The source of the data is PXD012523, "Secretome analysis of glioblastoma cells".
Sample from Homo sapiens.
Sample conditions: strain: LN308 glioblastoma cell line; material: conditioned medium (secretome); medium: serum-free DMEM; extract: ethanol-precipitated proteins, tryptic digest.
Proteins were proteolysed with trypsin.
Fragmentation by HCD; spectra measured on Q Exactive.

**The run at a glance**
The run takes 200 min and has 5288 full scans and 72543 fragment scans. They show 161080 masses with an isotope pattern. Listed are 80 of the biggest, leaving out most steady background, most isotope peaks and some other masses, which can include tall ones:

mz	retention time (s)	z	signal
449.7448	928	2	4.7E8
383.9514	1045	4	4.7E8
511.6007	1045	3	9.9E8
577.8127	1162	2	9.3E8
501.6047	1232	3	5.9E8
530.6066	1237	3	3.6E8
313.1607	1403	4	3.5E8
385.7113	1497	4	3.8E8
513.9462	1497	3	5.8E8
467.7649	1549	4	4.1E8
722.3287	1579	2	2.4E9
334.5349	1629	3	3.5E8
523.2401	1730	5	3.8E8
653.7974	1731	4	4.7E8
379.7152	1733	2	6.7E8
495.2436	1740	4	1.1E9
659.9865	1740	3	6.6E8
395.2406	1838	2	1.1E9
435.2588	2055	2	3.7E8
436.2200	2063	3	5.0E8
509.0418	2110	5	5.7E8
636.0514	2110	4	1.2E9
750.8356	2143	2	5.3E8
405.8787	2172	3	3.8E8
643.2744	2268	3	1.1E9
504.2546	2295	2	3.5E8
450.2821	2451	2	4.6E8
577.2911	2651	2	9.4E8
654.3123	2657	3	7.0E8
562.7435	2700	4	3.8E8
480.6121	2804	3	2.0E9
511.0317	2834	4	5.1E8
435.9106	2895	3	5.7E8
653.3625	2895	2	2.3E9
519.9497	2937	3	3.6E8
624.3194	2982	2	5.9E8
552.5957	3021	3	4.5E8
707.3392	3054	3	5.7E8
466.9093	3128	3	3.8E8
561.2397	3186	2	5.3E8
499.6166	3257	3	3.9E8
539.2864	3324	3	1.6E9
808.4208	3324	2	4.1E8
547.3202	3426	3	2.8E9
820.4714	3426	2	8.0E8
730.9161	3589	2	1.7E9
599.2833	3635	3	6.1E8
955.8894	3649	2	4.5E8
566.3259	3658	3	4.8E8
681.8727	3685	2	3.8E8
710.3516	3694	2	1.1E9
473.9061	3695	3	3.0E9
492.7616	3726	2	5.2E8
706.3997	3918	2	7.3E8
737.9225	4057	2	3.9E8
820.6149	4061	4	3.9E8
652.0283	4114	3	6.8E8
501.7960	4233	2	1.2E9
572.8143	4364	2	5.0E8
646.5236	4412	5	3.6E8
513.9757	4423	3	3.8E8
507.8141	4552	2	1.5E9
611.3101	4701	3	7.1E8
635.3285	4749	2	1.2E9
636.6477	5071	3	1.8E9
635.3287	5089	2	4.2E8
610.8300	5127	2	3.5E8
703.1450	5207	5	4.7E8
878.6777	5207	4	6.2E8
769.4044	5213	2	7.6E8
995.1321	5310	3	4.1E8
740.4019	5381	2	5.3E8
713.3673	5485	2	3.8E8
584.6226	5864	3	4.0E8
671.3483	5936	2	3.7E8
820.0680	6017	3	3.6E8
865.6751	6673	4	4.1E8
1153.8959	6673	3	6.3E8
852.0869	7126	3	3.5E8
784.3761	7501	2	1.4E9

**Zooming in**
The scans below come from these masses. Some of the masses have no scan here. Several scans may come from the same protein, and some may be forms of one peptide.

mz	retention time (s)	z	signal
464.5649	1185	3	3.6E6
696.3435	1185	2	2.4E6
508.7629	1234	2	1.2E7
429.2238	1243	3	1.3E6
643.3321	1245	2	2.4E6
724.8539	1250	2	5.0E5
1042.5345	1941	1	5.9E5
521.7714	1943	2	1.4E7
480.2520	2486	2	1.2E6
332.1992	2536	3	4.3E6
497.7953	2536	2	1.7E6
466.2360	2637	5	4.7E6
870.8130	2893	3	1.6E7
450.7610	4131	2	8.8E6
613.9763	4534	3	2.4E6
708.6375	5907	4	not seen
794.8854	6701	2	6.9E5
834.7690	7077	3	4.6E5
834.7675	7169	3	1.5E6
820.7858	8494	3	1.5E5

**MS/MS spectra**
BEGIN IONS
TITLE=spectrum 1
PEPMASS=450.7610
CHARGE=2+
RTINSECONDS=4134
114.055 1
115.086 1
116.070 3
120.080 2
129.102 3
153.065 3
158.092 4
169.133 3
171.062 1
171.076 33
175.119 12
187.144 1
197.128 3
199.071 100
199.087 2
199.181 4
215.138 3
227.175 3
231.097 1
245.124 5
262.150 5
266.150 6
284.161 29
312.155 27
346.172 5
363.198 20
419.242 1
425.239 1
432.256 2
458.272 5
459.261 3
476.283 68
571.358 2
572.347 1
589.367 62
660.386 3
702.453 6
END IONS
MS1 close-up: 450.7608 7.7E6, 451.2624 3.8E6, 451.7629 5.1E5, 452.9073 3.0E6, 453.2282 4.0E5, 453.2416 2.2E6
Interpreted peaks: none
Ranked matches: unknown

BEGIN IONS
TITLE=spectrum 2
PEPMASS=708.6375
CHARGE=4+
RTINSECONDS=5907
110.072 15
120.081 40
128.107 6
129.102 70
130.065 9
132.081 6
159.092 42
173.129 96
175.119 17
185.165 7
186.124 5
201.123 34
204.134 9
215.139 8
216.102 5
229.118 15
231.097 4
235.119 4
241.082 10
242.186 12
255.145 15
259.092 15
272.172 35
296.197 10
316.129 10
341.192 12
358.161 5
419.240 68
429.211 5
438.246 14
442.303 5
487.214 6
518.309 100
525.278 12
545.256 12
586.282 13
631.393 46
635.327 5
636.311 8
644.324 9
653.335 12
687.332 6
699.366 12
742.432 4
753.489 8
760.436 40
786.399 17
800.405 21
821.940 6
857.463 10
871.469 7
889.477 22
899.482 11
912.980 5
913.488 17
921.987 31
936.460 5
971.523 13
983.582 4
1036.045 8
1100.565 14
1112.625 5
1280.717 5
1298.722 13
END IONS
Interpreted peaks: none
Ranked matches: not identified

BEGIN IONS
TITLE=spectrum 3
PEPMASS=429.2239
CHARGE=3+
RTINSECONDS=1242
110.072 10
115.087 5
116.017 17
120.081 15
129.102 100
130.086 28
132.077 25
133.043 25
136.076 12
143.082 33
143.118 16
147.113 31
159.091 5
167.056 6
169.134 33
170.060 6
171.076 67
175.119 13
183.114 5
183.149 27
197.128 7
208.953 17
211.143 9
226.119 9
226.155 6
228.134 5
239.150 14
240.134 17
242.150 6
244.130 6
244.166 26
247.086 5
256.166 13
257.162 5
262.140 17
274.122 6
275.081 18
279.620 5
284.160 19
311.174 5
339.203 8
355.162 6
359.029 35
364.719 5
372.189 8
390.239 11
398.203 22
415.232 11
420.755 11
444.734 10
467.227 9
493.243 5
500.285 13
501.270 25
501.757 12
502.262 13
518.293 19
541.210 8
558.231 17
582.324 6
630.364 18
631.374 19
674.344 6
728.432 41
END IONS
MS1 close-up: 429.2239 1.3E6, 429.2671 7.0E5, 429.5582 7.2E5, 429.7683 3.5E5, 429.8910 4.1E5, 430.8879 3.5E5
Interpreted peaks: 147.113 = y1+ +K; 262.140 = y2+ +D; 390.239 = y3+ +K; 518.293 = y4+ +Q; 631.374 = y5+ +I; 728.432 = y6+ +P; 364.719 = y6++; 444.734 = y7++ +C[+57.0215]; 501.757 = y8++ +N; 171.076 = b2+ +[+26.0157]-SG; 284.160 = b3+ +I; 398.203 = b4+ +N; 558.231 = b5+ +C[+57.0215]; 129.102 = y1-H2O+; 130.086 = y1-NH3+; 244.130 = y2-H2O+; 500.285 = y4-H2O+; 501.270 = y4-NH3+; 493.243 = y8-NH3++; 541.210 = b5-NH3+; 143.082 = a2+; 256.166 = a3+; 183.149 = internal PI-CO; 211.143 = internal PI; 228.134 = internal IN; 242.150 = internal IQ; 247.086 = internal NC[+57.0215]-CO; 257.162 = internal QK; 275.081 = internal NC[+57.0215]; 339.203 = internal PIQ; 372.189 = internal QKD; 582.324 = internal PIQKD; 133.043 = imm(C(cam)); 502.262 = y8++ isotope
Ranked matches:
  [+26.0157]-SGINC[+57.0215]PIQKDK (confidence 90%)

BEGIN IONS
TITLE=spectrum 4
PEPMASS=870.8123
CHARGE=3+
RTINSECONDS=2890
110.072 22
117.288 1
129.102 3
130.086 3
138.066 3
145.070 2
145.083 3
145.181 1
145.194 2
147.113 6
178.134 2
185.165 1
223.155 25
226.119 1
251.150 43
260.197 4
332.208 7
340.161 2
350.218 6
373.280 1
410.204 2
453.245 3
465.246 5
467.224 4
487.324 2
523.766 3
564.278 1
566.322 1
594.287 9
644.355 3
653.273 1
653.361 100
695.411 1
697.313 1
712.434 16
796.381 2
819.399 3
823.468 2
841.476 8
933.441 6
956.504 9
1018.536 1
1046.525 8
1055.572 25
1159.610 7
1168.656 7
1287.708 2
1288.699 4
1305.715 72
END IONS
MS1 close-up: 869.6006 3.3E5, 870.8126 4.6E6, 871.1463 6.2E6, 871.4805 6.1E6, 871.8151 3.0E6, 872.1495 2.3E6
Interpreted peaks: 147.113 = y1+ +K; 819.399 = y7+; 410.204 = y7++; 933.441 = y9+ +GG; 467.224 = y9++; 1046.525 = y10+ +L; 523.766 = y10++; 129.102 = y1-H2O+; 130.086 = y1-NH3+; 1305.715 = p++
Ranked matches:
  ALLVPPKAKPFLSN[+0.9840]SLGGQDDTRGK (confidence 50%)

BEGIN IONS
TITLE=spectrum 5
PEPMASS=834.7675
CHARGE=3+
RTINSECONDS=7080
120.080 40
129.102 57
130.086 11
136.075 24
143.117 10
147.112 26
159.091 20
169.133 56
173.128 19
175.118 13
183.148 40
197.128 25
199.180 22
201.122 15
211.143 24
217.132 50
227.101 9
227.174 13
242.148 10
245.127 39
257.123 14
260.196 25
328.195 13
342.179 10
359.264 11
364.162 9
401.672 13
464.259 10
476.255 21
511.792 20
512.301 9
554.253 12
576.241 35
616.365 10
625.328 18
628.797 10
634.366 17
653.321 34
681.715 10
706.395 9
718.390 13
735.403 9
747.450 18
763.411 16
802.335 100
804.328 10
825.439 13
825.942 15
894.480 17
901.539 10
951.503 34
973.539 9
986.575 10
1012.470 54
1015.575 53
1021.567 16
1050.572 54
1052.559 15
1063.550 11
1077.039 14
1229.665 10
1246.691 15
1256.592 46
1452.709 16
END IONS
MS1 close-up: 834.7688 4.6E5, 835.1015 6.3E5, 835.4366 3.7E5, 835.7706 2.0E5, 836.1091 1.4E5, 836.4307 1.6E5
Interpreted peaks: 147.112 = y1+ +K; 364.162 = y3+ +GC[+57.0215]; 576.241 = y5+ +PD; 802.335 = y7+ +PE; 401.672 = y7++; 1012.470 = y9+ +PI; 1256.592 = y11+ +PF; 628.797 = y11++; 1452.709 = y13+ +PV; 464.259 = b4+; 634.366 = b6+ +GI; 747.450 = b7+ +L; 894.480 = b8+ +M[+15.9949]; 951.503 = b9+ +G; 476.255 = b9++; 1050.572 = b10+ +V; 1246.691 = b12+ +PV; 129.102 = y1-H2O+; 130.086 = y1-NH3+; 986.575 = b10-CH4SO+; 143.117 = a2+; 169.133 = internal VP-CO; 183.148 = internal PI-CO; 197.128 = internal VP; 199.180 = internal IL-CO; 211.143 = internal PI; 217.132 = internal PF-CO; 227.101 = internal PE; 227.174 = internal IL; 245.127 = internal PF; 342.179 = internal PFP; 120.080 = imm(F)
Ranked matches:
  AVVH[+57.0215]GILM[+15.9949]GVPVPFPIPEPDGC[+57.0215]K (confidence 65%)

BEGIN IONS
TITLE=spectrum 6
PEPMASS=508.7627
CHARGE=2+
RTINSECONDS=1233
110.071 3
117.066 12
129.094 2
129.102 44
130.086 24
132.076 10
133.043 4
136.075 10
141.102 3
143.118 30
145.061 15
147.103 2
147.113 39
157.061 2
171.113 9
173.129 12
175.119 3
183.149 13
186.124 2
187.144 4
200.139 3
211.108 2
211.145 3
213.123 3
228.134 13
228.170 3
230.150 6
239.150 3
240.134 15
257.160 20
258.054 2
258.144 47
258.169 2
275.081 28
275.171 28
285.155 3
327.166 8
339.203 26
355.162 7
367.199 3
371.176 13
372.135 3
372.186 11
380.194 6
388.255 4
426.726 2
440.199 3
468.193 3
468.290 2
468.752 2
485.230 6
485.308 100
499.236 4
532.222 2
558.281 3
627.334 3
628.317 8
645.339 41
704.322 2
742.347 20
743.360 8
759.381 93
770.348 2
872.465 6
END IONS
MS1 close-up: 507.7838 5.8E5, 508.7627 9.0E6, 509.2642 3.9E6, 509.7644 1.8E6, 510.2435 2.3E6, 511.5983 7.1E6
Interpreted peaks: 147.113 = y1+ +K; 275.171 = y2+ +Q; 388.255 = y3+ +I; 485.308 = y4+ +P; 645.339 = y5+ +C[+57.0215]; 759.381 = y6+ +N; 380.194 = y6++; 872.465 = y7+ +I; 145.061 = b2+ +SG; 258.144 = b3+ +I; 372.186 = b4+ +N; 532.222 = b5+ +C[+57.0215]; 129.102 = y1-H2O+; 130.086 = y1-NH3+; 257.160 = y2-H2O+; 628.317 = y5-NH3+; 240.134 = b3-H2O+; 355.162 = b4-NH3+; 117.066 = a2+; 230.150 = a3+; 143.118 = internal GI-CO; 171.113 = internal GI; 183.149 = internal PI-CO; 200.139 = internal IN-CO; 211.145 = internal PI; 228.134 = internal IN; 275.081 = internal NC[+57.0215]; 285.155 = internal GIN; 339.203 = internal PIQ; 371.176 = internal C[+57.0215]PI; 372.135 = internal NC[+57.0215]P; 499.236 = internal C[+57.0215]PIQ; 133.043 = imm(C(cam))
Ranked matches:
  SGINC[+57.0215]PIQK (confidence 99%)

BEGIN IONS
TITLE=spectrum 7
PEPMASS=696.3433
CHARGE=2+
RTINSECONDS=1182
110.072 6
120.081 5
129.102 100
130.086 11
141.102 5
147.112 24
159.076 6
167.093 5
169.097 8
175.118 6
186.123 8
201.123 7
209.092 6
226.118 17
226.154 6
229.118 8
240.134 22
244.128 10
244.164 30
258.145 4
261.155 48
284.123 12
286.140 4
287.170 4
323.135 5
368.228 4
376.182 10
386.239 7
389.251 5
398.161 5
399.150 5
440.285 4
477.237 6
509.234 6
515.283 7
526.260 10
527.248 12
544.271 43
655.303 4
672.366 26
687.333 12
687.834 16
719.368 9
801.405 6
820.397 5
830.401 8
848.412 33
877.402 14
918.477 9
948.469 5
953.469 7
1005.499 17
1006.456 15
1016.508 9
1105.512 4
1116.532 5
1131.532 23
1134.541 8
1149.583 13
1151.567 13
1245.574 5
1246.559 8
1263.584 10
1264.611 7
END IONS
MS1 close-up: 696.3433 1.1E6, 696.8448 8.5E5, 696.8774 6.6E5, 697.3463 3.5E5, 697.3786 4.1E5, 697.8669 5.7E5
Interpreted peaks: 147.112 = y1+ +K; 261.155 = y2+ +N; 376.182 = y3+ +D; 544.271 = y5+ +PA; 877.402 = y8+ +GFE; 1105.512 = y10+ +VE; 1263.584 = y12+ +GT; 186.123 = b2+ +KG; 287.170 = b3+ +T; 386.239 = b4+ +V; 515.283 = b5+ +E; 719.368 = b7+ +GF; 848.412 = b8+ +E; 1016.508 = b10+ +PA; 1131.532 = b11+ +D; 1245.574 = b12+ +N; 129.102 = y1-H2O+; 130.086 = y1-NH3+; 244.128 = y2-NH3+; 526.260 = y5-H2O+; 527.248 = y5-NH3+; 655.303 = y6-H2O+; 1246.559 = y12-NH3+; 169.097 = b2-NH3+; 368.228 = b4-H2O+; 830.401 = b8-H2O+; 687.333 = p-H2O++; 687.834 = p-NH3++; 159.076 = internal GT; 201.123 = internal TV; 229.118 = internal VE; 240.134 = internal GTV-H2O; 258.145 = internal GTV; 284.123 = internal PAD; 286.140 = internal VEG; 120.081 = imm(F)
Ranked matches:
  KGTVEGFEPADNK (confidence 99%)
Another precursor seems to contribute: KISSDLDGHPVPK (2+, m/z 696.88): 244.164 = y2+; 440.285 = y4+; 953.469 = b9+; 1149.583 = b11+; 1151.567 = y11+

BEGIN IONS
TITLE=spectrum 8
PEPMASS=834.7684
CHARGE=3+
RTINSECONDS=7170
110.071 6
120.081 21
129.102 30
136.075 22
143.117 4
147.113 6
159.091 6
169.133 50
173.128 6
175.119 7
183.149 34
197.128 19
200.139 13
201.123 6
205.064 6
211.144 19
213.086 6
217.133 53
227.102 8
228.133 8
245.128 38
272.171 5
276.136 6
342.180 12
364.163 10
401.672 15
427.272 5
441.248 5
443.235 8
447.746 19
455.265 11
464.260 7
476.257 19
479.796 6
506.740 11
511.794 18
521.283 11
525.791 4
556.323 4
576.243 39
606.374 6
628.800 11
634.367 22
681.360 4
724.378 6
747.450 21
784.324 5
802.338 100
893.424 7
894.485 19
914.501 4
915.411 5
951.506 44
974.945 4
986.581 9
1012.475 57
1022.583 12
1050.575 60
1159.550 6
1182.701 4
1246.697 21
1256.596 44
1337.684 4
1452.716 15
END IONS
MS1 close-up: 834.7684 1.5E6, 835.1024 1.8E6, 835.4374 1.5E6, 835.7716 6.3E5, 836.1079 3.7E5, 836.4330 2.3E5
Interpreted peaks: 147.113 = y1+ +K; 364.163 = y3+ +GC[+57.0215]; 576.243 = y5+ +PD; 802.338 = y7+ +PE; 401.672 = y7++; 1012.475 = y9+ +PI; 506.740 = y9++; 1159.550 = y10+ +F; 1256.596 = y11+ +P; 628.800 = y11++; 1452.716 = y13+ +PV; 228.133 = b2+ +[+57.0215]-AV; 464.260 = b4+ +VH; 521.283 = b5+ +G; 634.367 = b6+ +I; 747.450 = b7+ +L; 894.485 = b8+ +M[+15.9949]; 447.746 = b8++; 951.506 = b9+ +G; 476.257 = b9++; 1050.575 = b10+ +V; 525.791 = b10++; 1246.697 = b12+ +PV; 129.102 = y1-H2O+; 784.324 = y7-H2O+; 986.581 = b10-CH4SO+; 1182.701 = b12-CH4SO+; 200.139 = a2+; 606.374 = a6+; 1022.583 = a10+; 169.133 = internal VP-CO; 183.149 = internal PI-CO; 197.128 = internal VP; 205.064 = internal M[+15.9949]G; 211.144 = internal PI; 213.086 = internal PD; 217.133 = internal PF-CO; 227.102 = internal PE; 245.128 = internal PF; 342.180 = internal PFP; 441.248 = internal PVPF; 455.265 = internal PFPI; 681.360 = internal PFPIPE; 110.071 = imm(H); 120.081 = imm(F)
Ranked matches:
  [+57.0215]-AVVHGILM[+15.9949]GVPVPFPIPEPDGC[+57.0215]K (confidence 35%)
  AVVH[+57.0215]GILM[+15.9949]GVPVPFPIPEPDGC[+57.0215]K (confidence 20%)

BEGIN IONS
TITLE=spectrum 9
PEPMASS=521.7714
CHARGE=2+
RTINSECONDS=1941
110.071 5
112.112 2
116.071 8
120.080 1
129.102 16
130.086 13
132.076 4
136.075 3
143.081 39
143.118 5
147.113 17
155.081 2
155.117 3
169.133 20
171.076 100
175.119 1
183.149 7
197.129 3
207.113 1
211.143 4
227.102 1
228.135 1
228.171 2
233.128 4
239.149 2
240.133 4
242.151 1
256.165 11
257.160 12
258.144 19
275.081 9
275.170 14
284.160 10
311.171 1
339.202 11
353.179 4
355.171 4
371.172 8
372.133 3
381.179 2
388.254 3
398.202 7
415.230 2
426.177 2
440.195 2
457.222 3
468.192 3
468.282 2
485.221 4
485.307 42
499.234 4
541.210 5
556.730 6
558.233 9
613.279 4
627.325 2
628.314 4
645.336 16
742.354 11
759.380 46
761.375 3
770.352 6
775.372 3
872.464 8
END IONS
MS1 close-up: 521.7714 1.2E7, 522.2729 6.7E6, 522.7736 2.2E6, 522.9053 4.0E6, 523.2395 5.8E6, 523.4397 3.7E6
Compared with scan 6, this peptide measures about 26.02 Da heavier. Recurring here: that scan's y1+, y2+, y3+, y4+, y5+, y6+ and y7+. Moved by the same mass: that scan's b2+ to 171.076, b3+ to 284.160, b4+ to 398.202, b5+ to 558.233.
Interpreted peaks: 147.113 = y1+ +K; 275.170 = y2+ +Q; 388.254 = y3+ +I; 485.307 = y4+ +P; 645.336 = y5+ +C[+57.0215]; 759.380 = y6+ +N; 872.464 = y7+ +I; 171.076 = b2+ +[+26.0157]-SG; 284.160 = b3+ +I; 398.202 = b4+ +N; 558.233 = b5+ +C[+57.0215]; 129.102 = y1-H2O+; 130.086 = y1-NH3+; 257.160 = y2-H2O+; 258.144 = y2-NH3+; 468.282 = y4-NH3+; 628.314 = y5-NH3+; 742.354 = y6-NH3+; 381.179 = b4-NH3+; 541.210 = b5-NH3+; 143.081 = a2+; 256.165 = a3+; 183.149 = internal PI-CO; 211.143 = internal PI; 228.135 = internal IN; 242.151 = internal IQ; 275.081 = internal NC[+57.0215]; 339.202 = internal PIQ; 371.172 = internal C[+57.0215]PI; 372.133 = internal NC[+57.0215]P; 499.234 = internal C[+57.0215]PIQ
Ranked matches:
  [+26.0157]-SGINC[+57.0215]PIQK (confidence 85%)

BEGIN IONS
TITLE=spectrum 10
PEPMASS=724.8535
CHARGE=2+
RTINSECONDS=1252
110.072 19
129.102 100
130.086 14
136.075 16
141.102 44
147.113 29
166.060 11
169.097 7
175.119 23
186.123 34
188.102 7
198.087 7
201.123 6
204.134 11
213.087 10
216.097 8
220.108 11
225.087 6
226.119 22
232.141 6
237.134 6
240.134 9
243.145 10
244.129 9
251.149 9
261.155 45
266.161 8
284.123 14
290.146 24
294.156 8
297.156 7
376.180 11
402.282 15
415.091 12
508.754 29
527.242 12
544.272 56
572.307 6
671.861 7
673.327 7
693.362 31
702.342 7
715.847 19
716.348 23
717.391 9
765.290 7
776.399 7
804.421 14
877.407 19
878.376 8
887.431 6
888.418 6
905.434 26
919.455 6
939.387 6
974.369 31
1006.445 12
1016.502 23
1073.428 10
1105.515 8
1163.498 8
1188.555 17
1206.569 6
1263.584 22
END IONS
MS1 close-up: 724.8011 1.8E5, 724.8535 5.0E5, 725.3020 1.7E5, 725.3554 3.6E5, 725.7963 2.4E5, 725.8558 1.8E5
Compared with scan 7, this peptide measures about 57.02 Da heavier. The peaks in common include scan 7's y1+, y2+, y3+, y5+, y8+, y10+ and y12+. Shifted by that mass: that scan's b2+ to 243.145, b5+ to 572.307, b7+ to 776.399, b8+ to 905.434, b11+ to 1188.555.
Interpreted peaks: 147.113 = y1+ +K; 261.155 = y2+ +N; 376.180 = y3+ +D; 544.272 = y5+ +PA; 877.407 = y8+ +GFE; 1006.445 = y9+ +E; 1105.515 = y10+ +V; 1206.569 = y11+ +T; 1263.584 = y12+ +G; 186.123 = b1+ +[+57.0215]-K; 243.145 = b2+ +G; 572.307 = b5+ +TVE; 776.399 = b7+ +GF; 905.434 = b8+ +E; 1188.555 = b11+ +PAD; 129.102 = y1-H2O+; 130.086 = y1-NH3+; 244.129 = y2-NH3+; 527.242 = y5-NH3+; 226.119 = b2-NH3+; 887.431 = b8-H2O+; 888.418 = b8-NH3+; 715.847 = p-H2O++; 716.348 = p-NH3++; 141.102 = internal PA-CO; 169.097 = internal PA; 201.123 = internal TV; 284.123 = internal PAD
Ranked matches:
  [+57.0215]-KGTVEGFEPADNK (confidence 65%)
  K[+57.0215]GTVEGFEPADNK (confidence 25%)

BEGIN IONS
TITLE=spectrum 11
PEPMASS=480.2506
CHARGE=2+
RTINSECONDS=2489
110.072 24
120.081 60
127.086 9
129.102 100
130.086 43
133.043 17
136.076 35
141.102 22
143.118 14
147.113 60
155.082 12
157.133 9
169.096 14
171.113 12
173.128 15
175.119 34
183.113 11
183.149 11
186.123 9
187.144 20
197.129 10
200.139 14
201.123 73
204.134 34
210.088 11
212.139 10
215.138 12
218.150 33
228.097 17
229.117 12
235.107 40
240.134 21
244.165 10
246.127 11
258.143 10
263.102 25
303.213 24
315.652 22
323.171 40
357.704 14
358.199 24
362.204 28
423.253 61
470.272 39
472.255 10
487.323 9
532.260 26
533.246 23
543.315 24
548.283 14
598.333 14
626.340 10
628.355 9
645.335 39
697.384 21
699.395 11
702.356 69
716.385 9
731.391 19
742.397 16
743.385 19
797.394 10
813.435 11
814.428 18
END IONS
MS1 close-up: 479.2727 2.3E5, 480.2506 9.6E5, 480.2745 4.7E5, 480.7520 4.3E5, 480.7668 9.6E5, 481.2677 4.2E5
Interpreted peaks: 147.113 = y1+ +K; 204.134 = y2+ +G; 362.204 = y4+ +GT; 548.283 = y5+ +W; 645.335 = y6+ +P; 323.171 = y6++; 702.356 = y7+ +G; 258.143 = b3+ +GSL; 129.102 = y1-H2O+; 130.086 = y1-NH3+; 186.123 = y2-H2O+; 240.134 = b3-H2O+
Ranked matches:
  GSLGPWGTGK (confidence 99%)

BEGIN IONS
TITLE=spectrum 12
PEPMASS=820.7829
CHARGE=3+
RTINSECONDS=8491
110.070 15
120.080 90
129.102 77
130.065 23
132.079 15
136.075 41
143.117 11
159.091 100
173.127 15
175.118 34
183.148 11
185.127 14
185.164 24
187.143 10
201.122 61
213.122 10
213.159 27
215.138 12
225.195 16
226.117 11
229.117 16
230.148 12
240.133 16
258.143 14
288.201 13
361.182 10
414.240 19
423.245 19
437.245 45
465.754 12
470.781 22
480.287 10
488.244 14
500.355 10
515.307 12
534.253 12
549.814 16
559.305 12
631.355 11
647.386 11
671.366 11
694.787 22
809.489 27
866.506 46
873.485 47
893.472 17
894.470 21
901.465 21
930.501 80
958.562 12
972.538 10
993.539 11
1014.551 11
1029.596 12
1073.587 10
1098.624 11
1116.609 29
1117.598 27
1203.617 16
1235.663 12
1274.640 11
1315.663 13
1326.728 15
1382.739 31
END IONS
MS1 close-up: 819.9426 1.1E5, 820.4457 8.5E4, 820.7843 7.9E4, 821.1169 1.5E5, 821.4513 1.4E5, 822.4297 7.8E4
Interpreted peaks: 175.118 = y1+ +R; 288.201 = y2+ +L; 500.355 = y4+ +VL; 647.386 = y5+ +M[+15.9949]; 873.485 = y7+ +PE; 437.245 = y7++; 930.501 = y8+ +G; 465.754 = y8++; 1203.617 = y10+ +SW; 1274.640 = y11+ +A; 1116.609 = y20++; 229.117 = b2+ +DL; 972.538 = b9+; 1073.587 = b10+ +T; 866.506 = y8-CH4SO+; 1326.728 = b13-H2O+; 201.122 = a2+; 631.355 = internal PPSVHL; 110.070 = imm(H); 159.091 = imm(W)
Ranked matches:
  DLPPSVHLLTLASWGPEM[+15.9949]VLLR (confidence 99%)

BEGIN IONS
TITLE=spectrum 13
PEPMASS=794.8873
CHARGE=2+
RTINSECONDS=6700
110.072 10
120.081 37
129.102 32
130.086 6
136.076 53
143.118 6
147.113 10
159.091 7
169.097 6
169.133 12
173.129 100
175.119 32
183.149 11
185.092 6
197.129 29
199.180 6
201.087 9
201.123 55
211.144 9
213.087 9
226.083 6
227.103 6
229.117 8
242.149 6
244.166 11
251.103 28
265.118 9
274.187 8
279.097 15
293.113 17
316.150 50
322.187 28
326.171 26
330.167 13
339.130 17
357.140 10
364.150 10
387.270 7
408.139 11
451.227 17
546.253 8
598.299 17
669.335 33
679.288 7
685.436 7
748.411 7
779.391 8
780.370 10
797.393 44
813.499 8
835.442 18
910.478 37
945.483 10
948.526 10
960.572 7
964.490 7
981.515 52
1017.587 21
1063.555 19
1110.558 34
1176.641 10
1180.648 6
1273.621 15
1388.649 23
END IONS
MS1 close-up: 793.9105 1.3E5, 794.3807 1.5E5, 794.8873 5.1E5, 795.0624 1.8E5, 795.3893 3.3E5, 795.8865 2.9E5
Interpreted peaks: 175.119 = y1+ +R; 322.187 = y2+ +F; 451.227 = y3+ +E; 598.299 = y4+ +F; 669.335 = y5+ +A; 797.393 = y6+ +Q; 910.478 = y7+ +L; 981.515 = y8+ +A; 1110.558 = y9+ +E; 1273.621 = y10+ +Y; 1388.649 = y11+ +D; 201.123 = b2+ +SL; 316.150 = b3+ +D; 679.288 = b6+ +YEA; 780.370 = y6-NH3+; 964.490 = y8-NH3+; 173.129 = a2+; 201.087 = internal EA; 229.117 = internal LD; 242.149 = internal LQ; 251.103 = internal DY-CO; 265.118 = internal YE-CO; 279.097 = internal DY; 293.113 = internal YE; 364.150 = internal YEA; 408.139 = internal DYE; 120.081 = imm(F); 136.076 = imm(Y)
Ranked matches:
  SLDYEALQAFEFR (confidence 99%)

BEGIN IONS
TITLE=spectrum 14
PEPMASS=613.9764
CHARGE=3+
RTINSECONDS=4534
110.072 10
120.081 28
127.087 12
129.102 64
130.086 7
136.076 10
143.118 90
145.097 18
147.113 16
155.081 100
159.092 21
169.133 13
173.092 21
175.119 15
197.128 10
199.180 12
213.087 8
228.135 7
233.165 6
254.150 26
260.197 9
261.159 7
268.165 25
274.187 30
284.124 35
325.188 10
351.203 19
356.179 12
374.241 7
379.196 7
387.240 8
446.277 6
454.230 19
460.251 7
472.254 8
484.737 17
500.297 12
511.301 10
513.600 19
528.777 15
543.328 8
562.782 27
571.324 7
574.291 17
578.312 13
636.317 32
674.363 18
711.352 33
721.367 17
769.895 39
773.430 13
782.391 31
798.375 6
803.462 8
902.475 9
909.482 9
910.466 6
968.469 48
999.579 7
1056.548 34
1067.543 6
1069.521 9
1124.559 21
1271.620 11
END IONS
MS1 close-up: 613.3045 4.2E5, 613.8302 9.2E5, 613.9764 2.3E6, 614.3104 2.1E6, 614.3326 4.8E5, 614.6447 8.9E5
Interpreted peaks: 175.119 = y1+ +R; 274.187 = y2+ +V; 460.251 = y4+ +GE; 574.291 = y5+ +N; 711.352 = y6+ +H; 356.179 = y6++; 782.391 = y7+ +A; 968.469 = y8+ +W; 484.737 = y8++; 1067.543 = y9+ +V; 1124.559 = y10+ +G; 562.782 = y10++; 1271.620 = y11+ +F; 636.317 = y11++; 721.367 = y13++ +GL; 769.895 = y14++ +P; 513.600 = y14+++; 173.092 = b2+ +AT; 155.081 = b2-H2O+; 284.124 = b3-H2O+; 145.097 = a2+; 233.165 = internal LF-CO; 261.159 = internal LF; 268.165 = internal PGL; 472.254 = internal PGLFG; 571.324 = internal PGLFGV; 110.072 = imm(H); 120.081 = imm(F); 159.092 = imm(W)
Ranked matches:
  ATEPGLFGVWAHNGEVR (confidence 99%)

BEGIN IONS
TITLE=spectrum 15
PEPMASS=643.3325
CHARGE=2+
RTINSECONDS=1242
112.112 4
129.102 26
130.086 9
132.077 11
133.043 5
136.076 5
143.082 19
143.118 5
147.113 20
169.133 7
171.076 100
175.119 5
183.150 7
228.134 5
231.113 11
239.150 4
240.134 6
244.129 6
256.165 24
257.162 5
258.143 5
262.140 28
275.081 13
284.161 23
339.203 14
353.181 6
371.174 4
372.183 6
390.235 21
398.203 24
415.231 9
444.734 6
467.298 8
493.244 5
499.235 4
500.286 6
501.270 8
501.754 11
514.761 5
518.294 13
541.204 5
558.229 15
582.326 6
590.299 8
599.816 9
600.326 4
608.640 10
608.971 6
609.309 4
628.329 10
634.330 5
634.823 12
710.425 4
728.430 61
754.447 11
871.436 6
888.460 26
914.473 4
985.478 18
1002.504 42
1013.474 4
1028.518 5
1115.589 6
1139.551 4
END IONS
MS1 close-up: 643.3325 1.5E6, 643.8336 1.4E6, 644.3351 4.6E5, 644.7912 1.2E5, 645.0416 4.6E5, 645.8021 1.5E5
Same neutral mass as scan 3, in a different charge state and at about the same time. The peaks in common include that scan's b5+, y1+, y2+, y3+, y4+, y6+, y7++ and y8++.
Interpreted peaks: 147.113 = y1+ +K; 262.140 = y2+ +D; 390.235 = y3+ +K; 518.294 = y4+ +Q; 728.430 = y6+ +PI; 888.460 = y7+ +C[+57.0215]; 444.734 = y7++; 1002.504 = y8+ +N; 501.754 = y8++; 1115.589 = y9+ +I; 171.076 = b2+ +[+26.0157]-SG; 284.161 = b3+ +I; 398.203 = b4+ +N; 558.229 = b5+ +C[+57.0215]; 1139.551 = b10+; 129.102 = y1-H2O+; 130.086 = y1-NH3+; 244.129 = y2-H2O+; 500.286 = y4-H2O+; 501.270 = y4-NH3+; 710.425 = y6-H2O+; 871.436 = y7-NH3+; 985.478 = y8-NH3+; 493.244 = y8-NH3++; 541.204 = b5-NH3+; 143.082 = a2+; 256.165 = a3+; 634.330 = p-H2O++; 634.823 = p-NH3++; 228.134 = internal IN; 257.162 = internal QK; 275.081 = internal NC[+57.0215]; 339.203 = internal PIQ; 371.174 = internal C[+57.0215]PI; 467.298 = internal PIQK; 499.235 = internal C[+57.0215]PIQ; 582.326 = internal PIQKD; 133.043 = imm(C(cam))
Ranked matches:
  [+26.0157]-SGINC[+57.0215]PIQKDK (confidence 85%)

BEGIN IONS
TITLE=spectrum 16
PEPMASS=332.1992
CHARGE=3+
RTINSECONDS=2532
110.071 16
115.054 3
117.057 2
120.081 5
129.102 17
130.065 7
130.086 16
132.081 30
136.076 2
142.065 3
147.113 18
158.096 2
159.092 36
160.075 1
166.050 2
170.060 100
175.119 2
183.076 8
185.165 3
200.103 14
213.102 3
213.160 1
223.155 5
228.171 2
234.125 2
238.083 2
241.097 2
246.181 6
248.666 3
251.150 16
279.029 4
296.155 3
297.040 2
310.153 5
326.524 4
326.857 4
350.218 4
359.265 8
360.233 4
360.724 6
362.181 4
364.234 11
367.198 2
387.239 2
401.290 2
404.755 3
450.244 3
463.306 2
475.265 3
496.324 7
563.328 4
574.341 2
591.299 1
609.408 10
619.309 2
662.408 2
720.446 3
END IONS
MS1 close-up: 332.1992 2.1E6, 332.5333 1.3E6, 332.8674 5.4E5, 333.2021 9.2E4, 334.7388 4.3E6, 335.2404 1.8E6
Interpreted peaks: 147.113 = y1+ +K; 246.181 = y2+ +V; 359.265 = y3+ +L; 496.324 = y4+ +H; 248.666 = y4++; 609.408 = y5+ +I; 404.755 = y7++ +AQ; 129.102 = y1-H2O+; 130.086 = y1-NH3+; 228.171 = y2-H2O+; 720.446 = y6-NH3+; 360.724 = y6-NH3++; 310.153 = b5-NH3++; 326.524 = p-NH3+++; 350.218 = internal HLV; 364.234 = internal IHL; 450.244 = internal AQIH; 110.071 = imm(H); 159.092 = imm(W); 326.857 = p-NH3+++ isotope
Ranked matches:
  WAQIHLVK (confidence 99%)

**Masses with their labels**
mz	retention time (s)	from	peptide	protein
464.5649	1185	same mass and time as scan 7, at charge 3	KGTVEGFEPADNK	SRP14
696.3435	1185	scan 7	KGTVEGFEPADNK	SRP14
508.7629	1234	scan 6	SGINC[+57.0215]PIQK	NPC2
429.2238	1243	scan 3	[+26.0157]-SGINC[+57.0215]PIQKDK	NPC2
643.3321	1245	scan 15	[+26.0157]-SGINC[+57.0215]PIQKDK	NPC2
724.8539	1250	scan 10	[+57.0215]-KGTVEGFEPADNK (site uncertain)	SRP14
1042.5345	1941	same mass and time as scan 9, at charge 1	[+26.0157]-SGINC[+57.0215]PIQK	NPC2
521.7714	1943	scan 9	[+26.0157]-SGINC[+57.0215]PIQK	NPC2
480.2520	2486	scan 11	GSLGPWGTGK	SH3PXD2B
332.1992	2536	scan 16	WAQIHLVK	MAN2B1
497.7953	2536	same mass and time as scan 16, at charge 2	WAQIHLVK	MAN2B1
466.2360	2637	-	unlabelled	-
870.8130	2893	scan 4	ALLVPPKAKPFLSN[+0.9840]SLGGQDDTRGK (only a guess)	SH3PXD2B, if the peptide is right
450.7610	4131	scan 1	unlabelled	-
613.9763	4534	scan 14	ATEPGLFGVWAHNGEVR	PCDHB2 (or a close relative)
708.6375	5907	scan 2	unlabelled	-
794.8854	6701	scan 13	SLDYEALQAFEFR	PCDHB2 (or a close relative)
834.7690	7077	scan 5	AVVH[+57.0215]GILM[+15.9949]GVPVPFPIPEPDGC[+57.0215]K (uncertain)	NPC2, if the peptide is right
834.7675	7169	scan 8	[+57.0215]-AVVHGILM[+15.9949]GVPVPFPIPEPDGC[+57.0215]K (only a guess)	NPC2, if the peptide is right
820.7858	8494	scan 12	DLPPSVHLLTLASWGPEM[+15.9949]VLLR	MAN2B1

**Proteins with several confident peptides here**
- Scans 3, 6, 9 and 15: 2 peptides of NPC intracellular cholesterol transporter 2 (NPC2, P61916). These scans cover residues 95-105 of its 151 residues. Scans 5 and 8 may belong here too.
- Scans 12 and 16: 2 peptides of Lysosomal alpha-mannosidase (MAN2B1, O00754). These scans cover residues 675-682 and 895-916 of its 1011 residues.
- Scans 13 and 14: 2 peptides of Protocadherin beta-2 (PCDHB2, Q9Y5E7). These scans cover residues 520-532 and 611-627 of its 798 residues. Each could also come from a close relative.